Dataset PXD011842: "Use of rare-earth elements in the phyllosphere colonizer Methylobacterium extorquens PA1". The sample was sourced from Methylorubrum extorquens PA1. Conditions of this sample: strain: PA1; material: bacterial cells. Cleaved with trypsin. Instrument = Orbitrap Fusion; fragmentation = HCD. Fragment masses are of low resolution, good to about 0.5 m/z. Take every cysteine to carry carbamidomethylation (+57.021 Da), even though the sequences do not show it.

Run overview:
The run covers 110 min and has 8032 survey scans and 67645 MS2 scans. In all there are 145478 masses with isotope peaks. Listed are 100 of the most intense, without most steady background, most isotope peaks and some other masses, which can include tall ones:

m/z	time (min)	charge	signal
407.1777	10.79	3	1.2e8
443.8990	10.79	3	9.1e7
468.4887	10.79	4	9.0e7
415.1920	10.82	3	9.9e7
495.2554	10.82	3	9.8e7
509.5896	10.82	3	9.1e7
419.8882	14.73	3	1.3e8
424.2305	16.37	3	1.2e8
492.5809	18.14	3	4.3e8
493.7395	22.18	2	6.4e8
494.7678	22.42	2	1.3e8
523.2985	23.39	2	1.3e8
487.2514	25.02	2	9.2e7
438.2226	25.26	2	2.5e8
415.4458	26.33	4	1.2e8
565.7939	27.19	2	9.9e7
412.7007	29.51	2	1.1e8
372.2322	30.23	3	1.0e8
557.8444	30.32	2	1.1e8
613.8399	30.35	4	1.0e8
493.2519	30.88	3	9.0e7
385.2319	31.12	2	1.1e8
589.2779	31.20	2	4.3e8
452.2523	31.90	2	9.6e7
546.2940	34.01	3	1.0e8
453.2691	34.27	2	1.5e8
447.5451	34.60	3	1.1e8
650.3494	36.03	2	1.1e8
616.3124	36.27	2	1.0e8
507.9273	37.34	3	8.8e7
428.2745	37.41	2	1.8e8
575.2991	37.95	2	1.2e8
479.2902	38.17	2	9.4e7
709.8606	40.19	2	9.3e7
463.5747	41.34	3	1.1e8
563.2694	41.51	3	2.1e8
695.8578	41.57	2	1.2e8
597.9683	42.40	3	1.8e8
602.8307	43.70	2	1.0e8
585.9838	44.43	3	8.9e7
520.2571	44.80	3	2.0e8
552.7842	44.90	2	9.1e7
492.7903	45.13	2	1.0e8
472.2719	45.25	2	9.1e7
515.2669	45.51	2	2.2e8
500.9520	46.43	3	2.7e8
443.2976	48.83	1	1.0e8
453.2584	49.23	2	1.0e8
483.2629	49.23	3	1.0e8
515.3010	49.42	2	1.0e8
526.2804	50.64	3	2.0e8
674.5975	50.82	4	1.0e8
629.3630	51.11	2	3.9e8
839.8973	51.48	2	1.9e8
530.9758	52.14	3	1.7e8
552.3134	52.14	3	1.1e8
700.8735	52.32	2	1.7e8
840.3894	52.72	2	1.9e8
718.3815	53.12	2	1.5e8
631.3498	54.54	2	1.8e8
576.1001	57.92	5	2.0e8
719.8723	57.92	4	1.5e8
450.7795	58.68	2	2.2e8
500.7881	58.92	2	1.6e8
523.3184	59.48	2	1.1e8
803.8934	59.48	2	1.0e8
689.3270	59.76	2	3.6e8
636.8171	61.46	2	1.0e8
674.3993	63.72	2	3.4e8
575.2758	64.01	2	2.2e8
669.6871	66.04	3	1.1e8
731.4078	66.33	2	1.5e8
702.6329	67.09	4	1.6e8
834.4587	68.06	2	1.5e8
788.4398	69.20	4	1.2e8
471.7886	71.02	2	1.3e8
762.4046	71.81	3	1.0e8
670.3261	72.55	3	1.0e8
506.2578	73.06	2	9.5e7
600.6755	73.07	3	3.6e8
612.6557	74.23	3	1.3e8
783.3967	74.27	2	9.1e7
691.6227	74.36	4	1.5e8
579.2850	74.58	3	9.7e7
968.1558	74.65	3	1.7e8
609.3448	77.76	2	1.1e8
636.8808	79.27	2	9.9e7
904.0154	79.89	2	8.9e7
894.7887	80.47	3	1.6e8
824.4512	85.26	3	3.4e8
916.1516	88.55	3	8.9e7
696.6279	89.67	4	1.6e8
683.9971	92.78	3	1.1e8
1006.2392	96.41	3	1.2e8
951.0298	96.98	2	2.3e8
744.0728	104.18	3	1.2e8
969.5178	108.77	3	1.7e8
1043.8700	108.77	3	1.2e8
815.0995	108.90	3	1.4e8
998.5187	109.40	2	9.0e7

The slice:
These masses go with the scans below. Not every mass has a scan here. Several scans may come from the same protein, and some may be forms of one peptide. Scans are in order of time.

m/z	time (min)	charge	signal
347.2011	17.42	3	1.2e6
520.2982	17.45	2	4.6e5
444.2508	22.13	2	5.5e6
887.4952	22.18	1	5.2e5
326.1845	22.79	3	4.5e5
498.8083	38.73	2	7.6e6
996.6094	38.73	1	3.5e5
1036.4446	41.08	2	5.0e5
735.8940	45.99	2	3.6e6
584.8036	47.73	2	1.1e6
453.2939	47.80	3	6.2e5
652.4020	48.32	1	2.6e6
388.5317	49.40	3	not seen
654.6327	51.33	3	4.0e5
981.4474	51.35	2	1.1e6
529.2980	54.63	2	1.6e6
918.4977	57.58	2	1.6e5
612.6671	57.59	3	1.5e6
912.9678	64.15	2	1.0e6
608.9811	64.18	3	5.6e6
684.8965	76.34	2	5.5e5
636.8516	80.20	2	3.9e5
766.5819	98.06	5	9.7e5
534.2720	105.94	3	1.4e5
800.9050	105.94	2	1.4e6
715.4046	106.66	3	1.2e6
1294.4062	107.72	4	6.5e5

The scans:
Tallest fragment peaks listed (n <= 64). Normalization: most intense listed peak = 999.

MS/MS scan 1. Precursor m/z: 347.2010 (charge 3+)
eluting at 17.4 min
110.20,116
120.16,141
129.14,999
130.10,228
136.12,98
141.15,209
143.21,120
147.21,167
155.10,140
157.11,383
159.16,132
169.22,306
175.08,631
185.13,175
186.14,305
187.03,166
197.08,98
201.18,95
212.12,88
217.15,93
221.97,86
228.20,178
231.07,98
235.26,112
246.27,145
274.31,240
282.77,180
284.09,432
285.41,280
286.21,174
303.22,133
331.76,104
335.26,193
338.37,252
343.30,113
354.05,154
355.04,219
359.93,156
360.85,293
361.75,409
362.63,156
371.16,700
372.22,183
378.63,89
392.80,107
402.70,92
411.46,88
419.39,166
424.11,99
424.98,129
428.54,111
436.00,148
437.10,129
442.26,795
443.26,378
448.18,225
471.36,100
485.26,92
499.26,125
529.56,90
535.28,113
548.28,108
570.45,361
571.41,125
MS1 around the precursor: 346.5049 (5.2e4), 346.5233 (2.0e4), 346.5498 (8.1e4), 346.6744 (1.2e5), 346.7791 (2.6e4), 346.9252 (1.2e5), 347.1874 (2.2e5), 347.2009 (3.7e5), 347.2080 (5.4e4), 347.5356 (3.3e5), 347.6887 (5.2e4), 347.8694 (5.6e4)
Assigned peaks:
* 175.08 = y1
* 442.26 = y4
* 570.45 = y5
* 392.80 = y7^2
* 428.54 = y8^2
* 185.13 = b2
* 157.11 = a2 or y1-H2O
* 186.14 = y3^2 or b4^2
* 335.26 = y6^2 or b7^2
* 371.16 = b4 or y3
* 571.41 = y5 iso1
Top candidate: SPADVKAPVR
Probability correct: 99%

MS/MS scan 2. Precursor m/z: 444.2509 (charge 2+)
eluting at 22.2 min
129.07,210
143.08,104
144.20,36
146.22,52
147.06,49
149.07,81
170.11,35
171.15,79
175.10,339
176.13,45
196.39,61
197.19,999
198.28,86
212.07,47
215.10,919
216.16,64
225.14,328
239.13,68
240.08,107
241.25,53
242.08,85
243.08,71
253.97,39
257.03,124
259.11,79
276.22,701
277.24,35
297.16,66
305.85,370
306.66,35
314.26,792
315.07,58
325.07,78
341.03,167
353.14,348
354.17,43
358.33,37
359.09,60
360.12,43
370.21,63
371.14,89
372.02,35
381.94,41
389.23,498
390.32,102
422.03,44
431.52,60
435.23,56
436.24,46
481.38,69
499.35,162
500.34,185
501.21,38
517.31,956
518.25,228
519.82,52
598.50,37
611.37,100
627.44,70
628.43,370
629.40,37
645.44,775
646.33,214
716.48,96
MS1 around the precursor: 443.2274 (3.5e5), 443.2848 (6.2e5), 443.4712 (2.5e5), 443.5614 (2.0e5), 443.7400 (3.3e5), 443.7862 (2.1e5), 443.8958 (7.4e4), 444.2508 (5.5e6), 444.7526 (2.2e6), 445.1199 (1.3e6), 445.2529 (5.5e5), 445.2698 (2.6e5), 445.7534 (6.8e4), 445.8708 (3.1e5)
Assigned peaks:
* 175.10 = y1
* 276.22 = y2
* 389.23 = y3
* 517.31 = y4
* 645.44 = y5
* 371.14 = b3
* 499.35 = b4
* 500.34 = y4-NH3
* 627.44 = y5-H2O
* 225.14 = b2-H2O
* 353.14 = b3-H2O
* 215.10 = a2
* 390.32 = y3 iso1
* 501.21 = y4-NH3 iso1
* 518.25 = y4 iso1
* 646.33 = y5 iso1
Top candidate: EIQQLTR
Probability correct: 99%

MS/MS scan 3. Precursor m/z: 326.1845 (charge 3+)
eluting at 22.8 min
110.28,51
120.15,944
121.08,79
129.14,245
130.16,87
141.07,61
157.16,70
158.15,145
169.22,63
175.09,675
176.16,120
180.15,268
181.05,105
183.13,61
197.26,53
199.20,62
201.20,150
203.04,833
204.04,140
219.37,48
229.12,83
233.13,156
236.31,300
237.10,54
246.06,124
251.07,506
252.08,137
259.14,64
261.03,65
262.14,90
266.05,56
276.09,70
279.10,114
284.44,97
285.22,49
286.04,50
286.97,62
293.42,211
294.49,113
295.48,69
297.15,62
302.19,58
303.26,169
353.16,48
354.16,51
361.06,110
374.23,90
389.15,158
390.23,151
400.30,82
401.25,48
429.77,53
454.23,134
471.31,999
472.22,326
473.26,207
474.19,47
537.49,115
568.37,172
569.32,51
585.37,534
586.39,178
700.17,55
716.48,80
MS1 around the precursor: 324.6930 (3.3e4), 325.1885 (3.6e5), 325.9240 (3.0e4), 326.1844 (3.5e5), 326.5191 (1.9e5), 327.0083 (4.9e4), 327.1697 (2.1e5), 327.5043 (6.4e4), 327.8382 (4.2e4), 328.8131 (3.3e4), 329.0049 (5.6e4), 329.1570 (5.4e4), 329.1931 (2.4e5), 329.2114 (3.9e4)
Assigned peaks:
* 175.09 = y1
* 303.26 = y2
* 374.23 = y3
* 471.31 = y4
* 236.31 = y4^2
* 585.37 = y5
* 716.48 = y6
* 261.03 = b2
* 302.19 = b5^2
* 157.16 = y1-H2O
* 233.13 = a2
* 158.15 = y1-NH3 or y4^3
* 293.42 = y5^2 or b5-H2O^2
* 120.15 = F immonium
* 472.22 = y4 iso1
* 586.39 = y5 iso1
Top candidate: IFMNPAKR
Probability correct: 99%

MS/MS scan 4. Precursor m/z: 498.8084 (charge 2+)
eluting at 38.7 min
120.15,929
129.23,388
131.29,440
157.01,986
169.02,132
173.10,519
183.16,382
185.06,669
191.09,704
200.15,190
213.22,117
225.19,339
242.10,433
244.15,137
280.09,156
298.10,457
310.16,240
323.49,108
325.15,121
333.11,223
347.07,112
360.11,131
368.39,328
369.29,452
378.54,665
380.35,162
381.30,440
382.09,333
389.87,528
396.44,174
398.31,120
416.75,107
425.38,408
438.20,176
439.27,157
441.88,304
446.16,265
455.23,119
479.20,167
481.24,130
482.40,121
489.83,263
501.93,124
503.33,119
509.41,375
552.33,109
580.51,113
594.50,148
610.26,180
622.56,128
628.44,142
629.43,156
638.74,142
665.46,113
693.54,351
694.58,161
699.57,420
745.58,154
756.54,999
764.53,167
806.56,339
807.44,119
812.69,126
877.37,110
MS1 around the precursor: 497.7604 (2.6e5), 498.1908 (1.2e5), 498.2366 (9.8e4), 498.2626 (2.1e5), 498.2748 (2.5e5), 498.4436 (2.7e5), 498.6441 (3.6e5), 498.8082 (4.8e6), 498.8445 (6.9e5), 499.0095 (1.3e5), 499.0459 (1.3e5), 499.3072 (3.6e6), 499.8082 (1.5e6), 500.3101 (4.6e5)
Assigned peaks:
* 120.15 = y1
* 191.09 = y2
* 628.44 = y6
* 699.57 = y7
* 812.69 = y8
* 185.06 = b2
* 298.10 = b3
* 369.29 = b4
* 594.50 = b6
* 693.54 = b7
* 806.56 = b8
* 280.09 = b3-H2O
* 157.01 = a2
* 489.83 = prec-H2O^2
* 694.58 = b7 iso1
* 807.44 = b8 iso1
Top candidate: SPIAKPVIAT
Probability correct: 99%

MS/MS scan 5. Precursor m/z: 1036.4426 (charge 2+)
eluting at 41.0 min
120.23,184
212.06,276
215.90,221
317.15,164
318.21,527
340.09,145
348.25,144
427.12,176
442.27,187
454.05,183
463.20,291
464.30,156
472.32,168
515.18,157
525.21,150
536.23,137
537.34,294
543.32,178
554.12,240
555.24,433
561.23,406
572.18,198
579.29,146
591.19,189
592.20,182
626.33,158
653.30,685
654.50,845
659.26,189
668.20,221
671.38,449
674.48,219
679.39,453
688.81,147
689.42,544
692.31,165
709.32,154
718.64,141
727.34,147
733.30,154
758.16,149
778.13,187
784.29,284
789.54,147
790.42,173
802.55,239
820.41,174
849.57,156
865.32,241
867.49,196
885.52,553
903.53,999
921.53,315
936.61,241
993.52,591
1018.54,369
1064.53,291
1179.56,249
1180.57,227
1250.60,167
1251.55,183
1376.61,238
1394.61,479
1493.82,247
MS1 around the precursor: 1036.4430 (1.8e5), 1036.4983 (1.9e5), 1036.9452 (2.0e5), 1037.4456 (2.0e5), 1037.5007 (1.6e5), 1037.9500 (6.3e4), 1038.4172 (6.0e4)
Assigned peaks:
* 463.20 = y5
* 679.39 = y7
* 936.61 = y10
* 993.52 = y11
* 1064.53 = y12
* 1179.56 = y13
* 1250.60 = y14
* 1394.61 = y16
* 1493.82 = y17
* 317.15 = b4
* 464.30 = b5
* 579.29 = b6
* 790.42 = y8-H2O
* 1376.61 = y16-H2O
* 561.23 = b6-H2O
* 865.32 = y9 or a10
* 120.23 = F immonium
* 1180.57 = y13 iso1
Top candidate: ASASFDVGSADAGAGESEGGSSR
Probability correct: 99%

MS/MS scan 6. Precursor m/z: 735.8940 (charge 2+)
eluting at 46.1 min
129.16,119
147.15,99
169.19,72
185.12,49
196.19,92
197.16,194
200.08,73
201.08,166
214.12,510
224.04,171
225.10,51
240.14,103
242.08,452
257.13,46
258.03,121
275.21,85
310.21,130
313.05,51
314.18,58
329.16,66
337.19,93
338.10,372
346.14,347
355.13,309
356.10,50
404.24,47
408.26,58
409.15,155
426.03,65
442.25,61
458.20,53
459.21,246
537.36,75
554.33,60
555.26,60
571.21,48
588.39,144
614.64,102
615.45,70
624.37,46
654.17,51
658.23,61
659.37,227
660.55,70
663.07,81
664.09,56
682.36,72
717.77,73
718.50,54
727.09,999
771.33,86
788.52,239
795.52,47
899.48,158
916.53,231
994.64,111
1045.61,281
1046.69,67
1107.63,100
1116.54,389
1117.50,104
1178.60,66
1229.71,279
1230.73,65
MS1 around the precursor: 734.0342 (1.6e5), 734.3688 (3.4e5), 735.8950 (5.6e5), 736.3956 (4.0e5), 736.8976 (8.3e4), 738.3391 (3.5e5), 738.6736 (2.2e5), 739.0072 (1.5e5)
Assigned peaks:
* 147.15 = y1
* 275.21 = y2
* 346.14 = y3
* 459.21 = y4
* 588.39 = y5
* 659.37 = y6
* 788.52 = y7
* 916.53 = y8
* 1045.61 = y9
* 1116.54 = y10
* 1229.71 = y11
* 242.08 = b2
* 355.13 = b3
* 555.26 = b5
* 129.16 = y1-H2O
* 257.13 = y2-H2O
* 258.03 = y2-NH3
* 329.16 = y3-NH3
* 442.25 = y4-NH3
* 571.21 = y5-NH3
* 771.33 = y7-NH3
* 899.48 = y8-NH3
* 224.04 = b2-H2O
* 337.19 = b3-H2O
* 338.10 = b3-NH3
* 408.26 = b4-H2O
* 409.15 = b4-NH3
* 537.36 = b5-H2O
* 795.52 = b7-NH3
* 994.64 = b9-H2O
* 1107.63 = b10-H2O
* 1178.60 = b11-H2O
* 214.12 = a2
* 727.09 = prec-H2O^2
* 356.10 = b3 iso1
* 660.55 = y6 iso1
* 1046.69 = y9 iso1
* 1117.50 = y10 iso1
* 1230.73 = y11 iso1
Top candidate: QLIAEQEAEIAQK
Probability correct: 99%

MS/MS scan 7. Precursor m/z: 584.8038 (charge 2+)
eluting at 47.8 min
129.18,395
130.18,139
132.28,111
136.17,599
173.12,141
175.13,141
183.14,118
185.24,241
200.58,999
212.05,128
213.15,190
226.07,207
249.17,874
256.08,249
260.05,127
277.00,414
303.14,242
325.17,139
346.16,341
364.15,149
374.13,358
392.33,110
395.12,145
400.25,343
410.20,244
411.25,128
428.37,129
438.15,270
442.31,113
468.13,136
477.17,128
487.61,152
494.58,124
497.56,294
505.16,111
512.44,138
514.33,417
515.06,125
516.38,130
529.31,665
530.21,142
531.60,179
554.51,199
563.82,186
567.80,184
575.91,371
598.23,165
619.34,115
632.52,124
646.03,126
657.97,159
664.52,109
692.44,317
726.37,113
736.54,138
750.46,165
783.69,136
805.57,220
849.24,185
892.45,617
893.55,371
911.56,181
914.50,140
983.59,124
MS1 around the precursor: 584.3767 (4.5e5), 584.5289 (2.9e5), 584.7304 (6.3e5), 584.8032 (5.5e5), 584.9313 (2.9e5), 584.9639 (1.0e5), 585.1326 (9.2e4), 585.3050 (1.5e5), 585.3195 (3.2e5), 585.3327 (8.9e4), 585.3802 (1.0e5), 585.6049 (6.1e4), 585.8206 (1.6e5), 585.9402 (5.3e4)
Assigned peaks:
* 175.13 = y1
* 303.14 = y2
* 529.31 = y4
* 692.44 = y5
* 805.57 = y6
* 892.45 = y7
* 277.00 = b2
* 364.15 = b3
* 477.17 = b4
* 346.16 = b3-H2O
* 249.17 = a2
* 575.91 = prec-H2O^2
* 136.17 = Y immonium
* 530.21 = y4 iso1
* 893.55 = y7 iso1
Top candidate: IYSLYPEQR
Probability correct: 99%

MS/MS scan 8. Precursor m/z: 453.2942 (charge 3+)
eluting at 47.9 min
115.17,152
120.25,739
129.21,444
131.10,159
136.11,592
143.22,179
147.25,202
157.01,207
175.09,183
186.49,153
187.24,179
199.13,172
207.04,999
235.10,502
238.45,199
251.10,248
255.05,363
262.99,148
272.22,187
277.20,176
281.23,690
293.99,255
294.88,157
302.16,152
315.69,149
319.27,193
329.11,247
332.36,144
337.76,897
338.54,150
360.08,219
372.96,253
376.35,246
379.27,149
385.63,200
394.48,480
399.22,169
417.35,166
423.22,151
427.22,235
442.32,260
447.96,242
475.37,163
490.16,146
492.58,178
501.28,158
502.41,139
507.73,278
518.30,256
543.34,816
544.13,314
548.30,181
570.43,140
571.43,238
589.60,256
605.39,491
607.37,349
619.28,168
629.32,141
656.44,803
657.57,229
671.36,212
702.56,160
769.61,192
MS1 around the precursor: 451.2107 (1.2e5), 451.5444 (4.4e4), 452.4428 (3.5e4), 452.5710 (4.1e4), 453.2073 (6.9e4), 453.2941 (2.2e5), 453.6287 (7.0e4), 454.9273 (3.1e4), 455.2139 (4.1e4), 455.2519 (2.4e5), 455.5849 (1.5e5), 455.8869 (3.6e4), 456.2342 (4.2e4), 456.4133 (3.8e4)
Assigned peaks:
* 175.09 = y1
* 272.22 = y2
* 442.32 = y4
* 543.34 = y5
* 656.44 = y6
* 769.61 = y7
* 251.10 = b2
* 379.27 = b3
* 702.56 = b6
* 235.10 = b6^3
* 571.43 = b5-H2O
* 657.57 = y6 iso1
Top candidate: HLKPIILTGLPR
Probability correct: 99%

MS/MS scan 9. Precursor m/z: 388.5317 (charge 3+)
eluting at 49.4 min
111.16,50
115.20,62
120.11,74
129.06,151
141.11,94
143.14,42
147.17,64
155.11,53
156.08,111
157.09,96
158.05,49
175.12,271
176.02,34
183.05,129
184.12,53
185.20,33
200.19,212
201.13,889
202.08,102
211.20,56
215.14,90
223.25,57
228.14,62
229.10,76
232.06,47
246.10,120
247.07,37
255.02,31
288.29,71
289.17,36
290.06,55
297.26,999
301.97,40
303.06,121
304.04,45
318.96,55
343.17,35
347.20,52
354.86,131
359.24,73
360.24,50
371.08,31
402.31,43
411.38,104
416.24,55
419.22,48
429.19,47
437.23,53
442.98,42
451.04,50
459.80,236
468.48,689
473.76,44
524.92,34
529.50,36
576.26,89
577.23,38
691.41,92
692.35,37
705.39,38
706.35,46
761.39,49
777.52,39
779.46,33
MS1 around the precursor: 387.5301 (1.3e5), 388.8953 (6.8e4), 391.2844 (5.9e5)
Assigned peaks:
* 175.12 = y1
* 290.06 = y2
* 297.26 = y4^2
* 354.86 = y5^2
* 411.38 = y6^2
* 468.48 = y7^2
* 524.92 = y8^2
* 229.10 = b2
* 343.17 = b3
* 576.26 = y4-NH3
* 691.41 = y5-NH3
* 201.13 = a2
* 120.11 = F immonium
* 577.23 = y4-NH3 iso1
* 692.35 = y5-NH3 iso1
Top candidate: DINLDFRDR
Probability correct: 99%

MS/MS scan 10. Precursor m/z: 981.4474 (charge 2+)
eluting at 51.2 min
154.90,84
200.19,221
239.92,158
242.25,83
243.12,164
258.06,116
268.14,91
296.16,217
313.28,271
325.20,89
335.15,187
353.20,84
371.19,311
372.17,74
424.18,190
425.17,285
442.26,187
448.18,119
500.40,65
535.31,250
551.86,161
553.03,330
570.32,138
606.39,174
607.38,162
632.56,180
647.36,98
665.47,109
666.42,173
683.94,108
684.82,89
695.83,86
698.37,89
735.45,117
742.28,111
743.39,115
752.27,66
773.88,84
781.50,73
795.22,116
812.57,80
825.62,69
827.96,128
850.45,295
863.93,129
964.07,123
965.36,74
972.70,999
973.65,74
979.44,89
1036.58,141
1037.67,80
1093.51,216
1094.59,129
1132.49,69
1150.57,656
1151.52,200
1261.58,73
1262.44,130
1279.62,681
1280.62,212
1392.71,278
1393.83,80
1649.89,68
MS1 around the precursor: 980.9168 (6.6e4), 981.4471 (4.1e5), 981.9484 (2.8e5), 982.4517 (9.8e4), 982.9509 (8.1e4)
Assigned peaks:
* 335.15 = y2
* 448.18 = y3
* 535.31 = y4
* 606.39 = y5
* 735.45 = y6
* 850.45 = y7
* 979.44 = y8
* 1036.58 = y9
* 1093.51 = y10
* 1150.57 = y11
* 1279.62 = y12
* 1392.71 = y13
* 1649.89 = y15
* 825.62 = y15^2
* 200.19 = b2
* 313.28 = b3
* 442.26 = b4
* 570.32 = b5
* 812.57 = b7
* 1132.49 = y11-H2O
* 1261.58 = y12-H2O
* 296.16 = b3-NH3
* 425.17 = b4-NH3
* 665.47 = b6-H2O
* 666.42 = b6-NH3
* 972.70 = prec-H2O^2
* 1037.67 = y9 iso1
* 1151.52 = y11 iso1
* 1280.62 = y12 iso1
* 1393.83 = y13 iso1
Top candidate: QAIEQLEGGGEDEASLCR
Probability correct: 99%

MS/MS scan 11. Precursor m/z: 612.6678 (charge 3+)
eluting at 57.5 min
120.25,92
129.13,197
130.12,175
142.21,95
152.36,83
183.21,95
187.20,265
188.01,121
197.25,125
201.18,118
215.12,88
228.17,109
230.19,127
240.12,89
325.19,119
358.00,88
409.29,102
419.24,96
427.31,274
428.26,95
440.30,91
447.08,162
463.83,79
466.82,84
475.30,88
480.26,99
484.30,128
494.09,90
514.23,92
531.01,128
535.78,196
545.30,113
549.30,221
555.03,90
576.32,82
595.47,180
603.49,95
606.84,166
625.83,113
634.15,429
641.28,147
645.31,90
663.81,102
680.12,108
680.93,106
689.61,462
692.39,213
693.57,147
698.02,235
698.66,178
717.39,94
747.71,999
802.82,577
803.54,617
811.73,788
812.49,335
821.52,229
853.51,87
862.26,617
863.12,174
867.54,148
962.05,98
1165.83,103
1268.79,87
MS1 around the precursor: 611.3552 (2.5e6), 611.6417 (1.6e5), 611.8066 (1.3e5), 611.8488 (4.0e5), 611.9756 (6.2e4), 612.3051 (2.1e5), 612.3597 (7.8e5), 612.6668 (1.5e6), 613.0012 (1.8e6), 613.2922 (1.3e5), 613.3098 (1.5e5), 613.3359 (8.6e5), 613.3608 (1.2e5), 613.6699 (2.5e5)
Assigned peaks:
* 201.18 = y3^2
* 545.30 = y5
* 692.39 = y6
* 821.52 = y7
* 475.30 = y8^2
* 634.15 = y11^2
* 698.02 = y12^2
* 747.71 = y13^2
* 811.73 = y14^2
* 862.26 = y15^2
* 215.12 = b2
* 440.30 = y4-H2O
* 325.19 = b3-H2O
* 187.20 = a2
* 606.84 = prec-H2O^3
* 120.25 = F immonium
Top candidate: LTQVQTSEKEFSGLLR
Probability correct: 99%

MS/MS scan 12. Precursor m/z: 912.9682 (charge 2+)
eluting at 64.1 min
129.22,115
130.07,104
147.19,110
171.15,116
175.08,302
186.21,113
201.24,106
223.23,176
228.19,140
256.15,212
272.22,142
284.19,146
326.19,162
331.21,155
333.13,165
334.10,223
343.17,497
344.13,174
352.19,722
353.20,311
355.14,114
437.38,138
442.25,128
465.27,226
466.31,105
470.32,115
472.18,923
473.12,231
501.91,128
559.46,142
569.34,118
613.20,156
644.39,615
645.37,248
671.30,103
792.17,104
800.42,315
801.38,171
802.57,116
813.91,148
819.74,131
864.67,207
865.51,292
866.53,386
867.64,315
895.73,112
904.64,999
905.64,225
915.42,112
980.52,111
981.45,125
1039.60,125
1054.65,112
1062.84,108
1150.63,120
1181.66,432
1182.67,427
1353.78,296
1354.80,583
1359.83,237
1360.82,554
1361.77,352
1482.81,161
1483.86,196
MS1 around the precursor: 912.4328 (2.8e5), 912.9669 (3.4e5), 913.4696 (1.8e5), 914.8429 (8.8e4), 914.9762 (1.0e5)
Assigned peaks:
* 175.08 = y1
* 343.17 = y3
* 472.18 = y4
* 644.39 = y6
* 465.27 = y9^2
* 671.30 = y13^2
* 256.15 = b2
* 613.20 = b5
* 1181.66 = b11
* 1353.78 = b13
* 1482.81 = b14
* 326.19 = y3-NH3
* 129.22 = a1
* 228.19 = a2
* 473.12 = y4 iso1
* 645.37 = y6 iso1
Top candidate: RVPMEILGGLDGDEPAR
Probability correct: 99%

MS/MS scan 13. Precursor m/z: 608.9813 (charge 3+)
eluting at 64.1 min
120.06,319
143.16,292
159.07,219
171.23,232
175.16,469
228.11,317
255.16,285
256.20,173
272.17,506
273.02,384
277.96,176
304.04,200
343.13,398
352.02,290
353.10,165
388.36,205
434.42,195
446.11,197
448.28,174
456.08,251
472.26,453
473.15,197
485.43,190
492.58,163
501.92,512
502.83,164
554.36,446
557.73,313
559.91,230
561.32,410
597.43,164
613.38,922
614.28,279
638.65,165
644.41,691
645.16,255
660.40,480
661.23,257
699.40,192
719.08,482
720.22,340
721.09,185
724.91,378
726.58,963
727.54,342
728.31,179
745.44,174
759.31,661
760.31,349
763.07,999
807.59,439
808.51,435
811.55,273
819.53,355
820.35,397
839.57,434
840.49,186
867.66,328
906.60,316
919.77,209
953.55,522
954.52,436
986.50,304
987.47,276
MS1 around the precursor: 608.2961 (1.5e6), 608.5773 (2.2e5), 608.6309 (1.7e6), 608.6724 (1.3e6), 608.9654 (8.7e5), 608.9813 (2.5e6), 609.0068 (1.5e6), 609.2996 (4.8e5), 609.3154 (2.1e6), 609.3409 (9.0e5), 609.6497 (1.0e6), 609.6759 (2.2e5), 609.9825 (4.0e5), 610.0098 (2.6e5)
Same neutral mass as scan 12, at another charge and at about the same time. Recurring here: that scan's b5, y1, y3, y4 and y6.
Assigned peaks:
* 175.16 = y1
* 343.13 = y3
* 472.26 = y4
* 644.41 = y6
* 759.31 = y7
* 986.50 = y10
* 613.38 = b5
* 726.58 = b6
* 839.57 = b7
* 953.55 = b9
* 811.55 = a7
* 228.11 = a2 or y2-H2O
* 473.15 = y4 iso1
* 614.28 = b5 iso1
* 727.54 = b6 iso1
* 760.31 = y7 iso1
* 840.49 = b7 iso1
Top candidate: RVPMEILGGLDGDEPAR
Probability correct: 99%

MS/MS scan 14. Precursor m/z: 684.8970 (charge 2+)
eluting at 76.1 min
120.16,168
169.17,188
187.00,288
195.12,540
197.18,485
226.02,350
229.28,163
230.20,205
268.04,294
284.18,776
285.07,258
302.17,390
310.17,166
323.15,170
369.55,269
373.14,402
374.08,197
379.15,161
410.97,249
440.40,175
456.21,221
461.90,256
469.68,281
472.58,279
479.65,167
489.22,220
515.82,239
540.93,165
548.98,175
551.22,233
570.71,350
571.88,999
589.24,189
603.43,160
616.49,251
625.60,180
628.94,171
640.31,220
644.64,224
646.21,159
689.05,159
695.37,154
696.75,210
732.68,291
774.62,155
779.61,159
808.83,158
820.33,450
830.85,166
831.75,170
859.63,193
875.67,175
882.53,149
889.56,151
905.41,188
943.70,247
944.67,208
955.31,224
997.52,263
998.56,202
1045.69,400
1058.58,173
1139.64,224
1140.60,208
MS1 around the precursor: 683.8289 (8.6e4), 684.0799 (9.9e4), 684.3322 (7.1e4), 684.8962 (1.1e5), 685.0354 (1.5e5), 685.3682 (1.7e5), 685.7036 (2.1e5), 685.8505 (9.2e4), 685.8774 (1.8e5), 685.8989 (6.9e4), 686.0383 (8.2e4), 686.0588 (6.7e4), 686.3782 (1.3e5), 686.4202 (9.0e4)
Assigned peaks: no assignments
Top candidate: unknown

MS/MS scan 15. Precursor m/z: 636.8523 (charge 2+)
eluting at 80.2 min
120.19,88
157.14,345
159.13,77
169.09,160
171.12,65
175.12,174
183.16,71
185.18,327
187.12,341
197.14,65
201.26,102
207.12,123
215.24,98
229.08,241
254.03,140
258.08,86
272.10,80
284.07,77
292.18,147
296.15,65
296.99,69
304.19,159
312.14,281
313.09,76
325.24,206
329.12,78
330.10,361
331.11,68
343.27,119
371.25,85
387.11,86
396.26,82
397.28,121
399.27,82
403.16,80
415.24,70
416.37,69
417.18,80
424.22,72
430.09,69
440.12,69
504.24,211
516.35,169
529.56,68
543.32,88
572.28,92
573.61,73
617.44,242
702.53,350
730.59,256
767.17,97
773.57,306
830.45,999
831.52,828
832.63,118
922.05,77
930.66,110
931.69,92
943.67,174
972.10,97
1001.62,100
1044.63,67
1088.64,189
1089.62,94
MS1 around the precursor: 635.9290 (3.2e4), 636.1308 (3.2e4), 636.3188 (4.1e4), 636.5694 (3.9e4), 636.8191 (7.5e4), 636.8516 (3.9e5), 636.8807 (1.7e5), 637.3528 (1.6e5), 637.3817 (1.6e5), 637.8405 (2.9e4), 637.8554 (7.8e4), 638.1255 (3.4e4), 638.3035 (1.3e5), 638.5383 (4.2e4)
Assigned peaks:
* 175.12 = y1
* 304.19 = y2
* 417.18 = y3
* 516.35 = y4
* 702.53 = y5
* 773.57 = y6
* 830.45 = y7
* 943.67 = y8
* 1044.63 = y9
* 229.08 = b2
* 330.10 = b3
* 157.14 = y1-H2O
* 399.27 = y3-H2O
* 312.14 = b3-H2O
* 201.26 = a2
* 415.24 = a4
* 159.13 = W immonium
Top candidate: LDTLGAWVLER
Probability correct: 99%

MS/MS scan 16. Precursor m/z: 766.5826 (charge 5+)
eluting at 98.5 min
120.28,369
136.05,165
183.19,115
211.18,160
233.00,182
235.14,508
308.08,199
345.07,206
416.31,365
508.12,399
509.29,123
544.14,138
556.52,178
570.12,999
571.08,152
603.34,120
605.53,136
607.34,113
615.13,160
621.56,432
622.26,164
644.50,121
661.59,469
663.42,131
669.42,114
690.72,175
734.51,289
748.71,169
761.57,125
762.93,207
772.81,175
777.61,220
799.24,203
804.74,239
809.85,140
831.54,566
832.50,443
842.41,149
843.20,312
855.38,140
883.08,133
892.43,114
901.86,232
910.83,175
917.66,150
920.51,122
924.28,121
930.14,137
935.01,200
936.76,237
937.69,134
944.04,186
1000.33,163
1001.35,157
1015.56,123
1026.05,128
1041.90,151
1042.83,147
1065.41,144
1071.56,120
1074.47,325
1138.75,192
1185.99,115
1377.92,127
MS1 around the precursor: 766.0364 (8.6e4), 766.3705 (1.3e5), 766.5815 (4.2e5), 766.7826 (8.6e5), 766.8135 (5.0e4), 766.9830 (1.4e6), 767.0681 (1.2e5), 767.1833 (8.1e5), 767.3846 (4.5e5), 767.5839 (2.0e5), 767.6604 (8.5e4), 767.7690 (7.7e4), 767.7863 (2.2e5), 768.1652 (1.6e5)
Assigned peaks: no assignments
Top candidate: not identified

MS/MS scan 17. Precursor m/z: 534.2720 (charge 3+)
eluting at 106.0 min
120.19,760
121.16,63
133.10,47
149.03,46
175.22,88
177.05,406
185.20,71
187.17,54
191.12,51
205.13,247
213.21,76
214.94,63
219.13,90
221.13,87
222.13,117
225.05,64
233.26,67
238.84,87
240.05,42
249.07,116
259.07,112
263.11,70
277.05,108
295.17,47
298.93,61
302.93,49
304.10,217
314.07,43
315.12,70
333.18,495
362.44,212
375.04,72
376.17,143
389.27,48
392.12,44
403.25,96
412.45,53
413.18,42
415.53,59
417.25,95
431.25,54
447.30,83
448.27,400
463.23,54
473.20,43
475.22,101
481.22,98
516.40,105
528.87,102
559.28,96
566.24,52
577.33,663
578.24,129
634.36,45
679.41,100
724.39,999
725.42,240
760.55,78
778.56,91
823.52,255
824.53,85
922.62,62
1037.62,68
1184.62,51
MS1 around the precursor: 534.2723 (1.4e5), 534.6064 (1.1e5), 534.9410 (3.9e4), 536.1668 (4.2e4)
Assigned peaks:
* 175.22 = y1
* 333.18 = y3
* 448.27 = y4
* 577.33 = y5
* 724.39 = y6
* 823.52 = y7
* 412.45 = y7^2
* 922.62 = y8
* 1037.62 = y9
* 1184.62 = y10
* 205.13 = b2
* 304.10 = b3
* 417.25 = b4
* 679.41 = b6
* 778.56 = b7
* 431.25 = y4-NH3
* 559.28 = y5-H2O
* 403.25 = y7-H2O^2
* 187.17 = b2-H2O
* 760.55 = b7-H2O
* 177.05 = a2
* 389.27 = a4
* 120.19 = F immonium
* 578.24 = y5 iso1
* 725.42 = y6 iso1
* 824.53 = y7 iso1
Top candidate: GFVLFDVVFEDGTR
Probability correct: 99%

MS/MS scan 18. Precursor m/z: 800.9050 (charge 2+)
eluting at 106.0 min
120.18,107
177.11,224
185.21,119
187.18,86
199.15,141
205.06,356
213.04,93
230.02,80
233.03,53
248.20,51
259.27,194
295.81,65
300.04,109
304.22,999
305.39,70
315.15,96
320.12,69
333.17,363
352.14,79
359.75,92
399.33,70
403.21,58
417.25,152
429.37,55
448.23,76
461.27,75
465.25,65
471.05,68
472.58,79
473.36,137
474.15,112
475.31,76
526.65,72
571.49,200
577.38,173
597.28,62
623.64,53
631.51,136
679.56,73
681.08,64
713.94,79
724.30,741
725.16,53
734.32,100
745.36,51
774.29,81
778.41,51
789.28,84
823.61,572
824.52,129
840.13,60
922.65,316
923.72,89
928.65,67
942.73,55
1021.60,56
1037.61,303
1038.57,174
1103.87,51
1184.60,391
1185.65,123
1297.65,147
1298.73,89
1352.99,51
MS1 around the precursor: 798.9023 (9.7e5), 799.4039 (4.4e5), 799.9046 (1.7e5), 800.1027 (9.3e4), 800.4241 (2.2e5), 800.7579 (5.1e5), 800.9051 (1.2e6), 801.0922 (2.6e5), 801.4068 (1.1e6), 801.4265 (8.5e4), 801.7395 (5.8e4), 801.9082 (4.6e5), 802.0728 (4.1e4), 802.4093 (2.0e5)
Same neutral mass as scan 17, in a different charge state and at about the same time. The peaks in common include that scan's y3, y4, y5, y6, y7, y8, y9 and y10.
Assigned peaks:
* 333.17 = y3
* 448.23 = y4
* 577.38 = y5
* 724.30 = y6
* 823.61 = y7
* 922.65 = y8
* 1037.61 = y9
* 1184.60 = y10
* 1297.65 = y11
* 205.06 = b2
* 304.22 = b3
* 417.25 = b4
* 679.56 = b6
* 778.41 = b7
* 259.27 = y2-NH3
* 315.15 = y3-H2O
* 187.18 = b2-H2O
* 399.33 = b4-H2O
* 177.11 = a2
* 120.18 = F immonium
* 725.16 = y6 iso1
* 824.52 = y7 iso1
* 923.72 = y8 iso1
* 1038.57 = y9 iso1
* 1185.65 = y10 iso1
* 1298.73 = y11 iso1
Top candidate: GFVLFDVVFEDGTR
Probability correct: 99%

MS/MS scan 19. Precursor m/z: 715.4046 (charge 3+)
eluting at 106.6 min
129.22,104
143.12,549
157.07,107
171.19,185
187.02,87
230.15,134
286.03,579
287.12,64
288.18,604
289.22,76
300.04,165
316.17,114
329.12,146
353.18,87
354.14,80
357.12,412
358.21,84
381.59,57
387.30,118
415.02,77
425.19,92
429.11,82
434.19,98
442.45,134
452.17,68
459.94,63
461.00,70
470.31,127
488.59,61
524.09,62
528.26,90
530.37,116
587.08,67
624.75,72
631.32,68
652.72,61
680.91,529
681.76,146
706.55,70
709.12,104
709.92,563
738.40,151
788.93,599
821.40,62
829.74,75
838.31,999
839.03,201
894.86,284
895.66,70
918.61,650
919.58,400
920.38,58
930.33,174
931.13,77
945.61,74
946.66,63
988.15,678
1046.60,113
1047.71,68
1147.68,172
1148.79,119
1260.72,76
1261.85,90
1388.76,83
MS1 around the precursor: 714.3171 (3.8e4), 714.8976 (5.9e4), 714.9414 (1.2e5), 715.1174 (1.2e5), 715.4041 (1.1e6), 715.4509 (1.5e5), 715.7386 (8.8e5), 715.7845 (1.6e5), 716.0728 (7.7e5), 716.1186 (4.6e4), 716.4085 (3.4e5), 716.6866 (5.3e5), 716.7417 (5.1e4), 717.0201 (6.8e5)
Assigned peaks:
* 288.18 = y2
* 821.40 = y7
* 918.61 = y8
* 459.94 = y8^2
* 1046.60 = y9
* 524.09 = y9^2
* 1147.68 = y10
* 1260.72 = y11
* 631.32 = y11^2
* 738.40 = y13^2
* 788.93 = y14^2
* 838.31 = y15^2
* 894.86 = y16^2
* 930.33 = y17^2
* 171.19 = b2
* 286.03 = b3
* 357.12 = b4
* 470.31 = b5
* 157.07 = y1-H2O
* 452.17 = b5-H2O
* 143.12 = a2
* 358.21 = b4 iso1
* 919.58 = y8 iso1
* 1047.71 = y9 iso1
* 1148.79 = y10 iso1
Top candidate: GLDAIVTDVLTKPFSLADLR
Probability correct: 99%

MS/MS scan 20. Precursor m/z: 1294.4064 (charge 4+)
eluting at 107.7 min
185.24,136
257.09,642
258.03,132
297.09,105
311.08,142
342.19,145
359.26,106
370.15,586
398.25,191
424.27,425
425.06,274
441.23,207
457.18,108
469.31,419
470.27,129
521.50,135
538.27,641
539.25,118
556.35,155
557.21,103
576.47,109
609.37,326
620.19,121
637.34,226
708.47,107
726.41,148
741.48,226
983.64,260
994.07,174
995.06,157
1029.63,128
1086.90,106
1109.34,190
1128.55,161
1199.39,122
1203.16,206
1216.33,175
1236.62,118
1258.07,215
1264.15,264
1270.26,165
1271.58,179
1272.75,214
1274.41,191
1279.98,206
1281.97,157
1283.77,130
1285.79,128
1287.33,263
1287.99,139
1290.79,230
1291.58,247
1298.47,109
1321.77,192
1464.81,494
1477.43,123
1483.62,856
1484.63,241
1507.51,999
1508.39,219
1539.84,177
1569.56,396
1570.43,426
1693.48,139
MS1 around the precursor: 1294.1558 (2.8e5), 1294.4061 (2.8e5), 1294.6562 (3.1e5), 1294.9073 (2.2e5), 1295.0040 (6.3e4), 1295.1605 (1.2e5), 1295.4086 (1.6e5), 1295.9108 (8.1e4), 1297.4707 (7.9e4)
Assigned peaks: no assignments
Top candidate: no peptide assigned

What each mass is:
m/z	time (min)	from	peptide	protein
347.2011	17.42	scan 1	SPADVKAPVR	pstB
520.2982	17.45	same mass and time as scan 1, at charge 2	SPADVKAPVR	pstB
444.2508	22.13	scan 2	EIQQLTR	Uncharacterized protein (A0A1S1P7I6)
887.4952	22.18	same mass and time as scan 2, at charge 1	EIQQLTR	Uncharacterized protein (A0A1S1P7I6)
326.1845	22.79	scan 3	IFMNPAKR	pstB
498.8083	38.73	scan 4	SPIAKPVIAT	Uncharacterized protein (A0A1S1P7I6)
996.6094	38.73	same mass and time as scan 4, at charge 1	SPIAKPVIAT	Uncharacterized protein (A0A1S1P7I6)
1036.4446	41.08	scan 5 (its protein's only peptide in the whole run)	ASASFDVGSADAGAGESEGGSSR	DUF2842 domain-containing protein (A0A2N9AUI3) (rests on one peptide)
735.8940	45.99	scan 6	QLIAEQEAEIAQK	Uncharacterized protein (A0A1S1P7I6)
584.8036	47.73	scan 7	IYSLYPEQR	pstB
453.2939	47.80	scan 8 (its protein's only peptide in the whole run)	HLKPIILTGLPR	5' nucleotidase, deoxy (Pyrimidine), cytosolic type C protein (NT5C) (A0AAX3WI80) (rests on one peptide)
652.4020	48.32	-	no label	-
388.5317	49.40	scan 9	DINLDFRDR	pstB
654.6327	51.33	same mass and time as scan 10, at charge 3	QAIEQLEGGGEDEASLCR	Uncharacterized protein (A0A1S1P4Z4)
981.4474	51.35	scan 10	QAIEQLEGGGEDEASLCR	Uncharacterized protein (A0A1S1P4Z4)
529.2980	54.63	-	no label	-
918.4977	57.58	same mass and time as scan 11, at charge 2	LTQVQTSEKEFSGLLR	Uncharacterized protein (A0A1S1P4Z4)
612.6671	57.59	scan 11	LTQVQTSEKEFSGLLR	Uncharacterized protein (A0A1S1P4Z4)
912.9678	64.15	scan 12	RVPMEILGGLDGDEPAR	Uncharacterized protein (A0A1S1P7I6)
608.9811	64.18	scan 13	RVPMEILGGLDGDEPAR	Uncharacterized protein (A0A1S1P7I6)
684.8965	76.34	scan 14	no label	-
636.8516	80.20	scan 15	LDTLGAWVLER	ABC transporter permease (A0A1S1P7L9)
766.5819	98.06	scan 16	no label	-
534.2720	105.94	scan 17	GFVLFDVVFEDGTR	Uncharacterized protein (A0A1S1P7I6)
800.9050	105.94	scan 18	GFVLFDVVFEDGTR	Uncharacterized protein (A0A1S1P7I6)
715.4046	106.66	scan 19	GLDAIVTDVLTKPFSLADLR	Response regulator (A0A1S1P7C4)
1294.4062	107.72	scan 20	no label	-

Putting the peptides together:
- Scans 1, 3, 7 and 9: 4 peptides of Phosphate ABC transporter ATP-binding protein (pstB, A0A1S1P803, Methylorubrum extorquens). These scans cover residues 15-24, 42-50, 73-81 and 253-260 of its 271 residues.
- Scans 2, 4, 6, 12, 13, 17 and 18: 5 peptides of Uncharacterized protein (BK022_07870, A0A1S1P7I6, Methylorubrum extorquens). These scans cover residues 13-26, 31-60 and 67-83 of its 83 residues.
- Scans 10 and 11: 2 peptides of Uncharacterized protein (BK022_12800, A0A1S1P4Z4, Methylorubrum extorquens). These scans cover residues 42-59 and 88-103 of its 109 residues.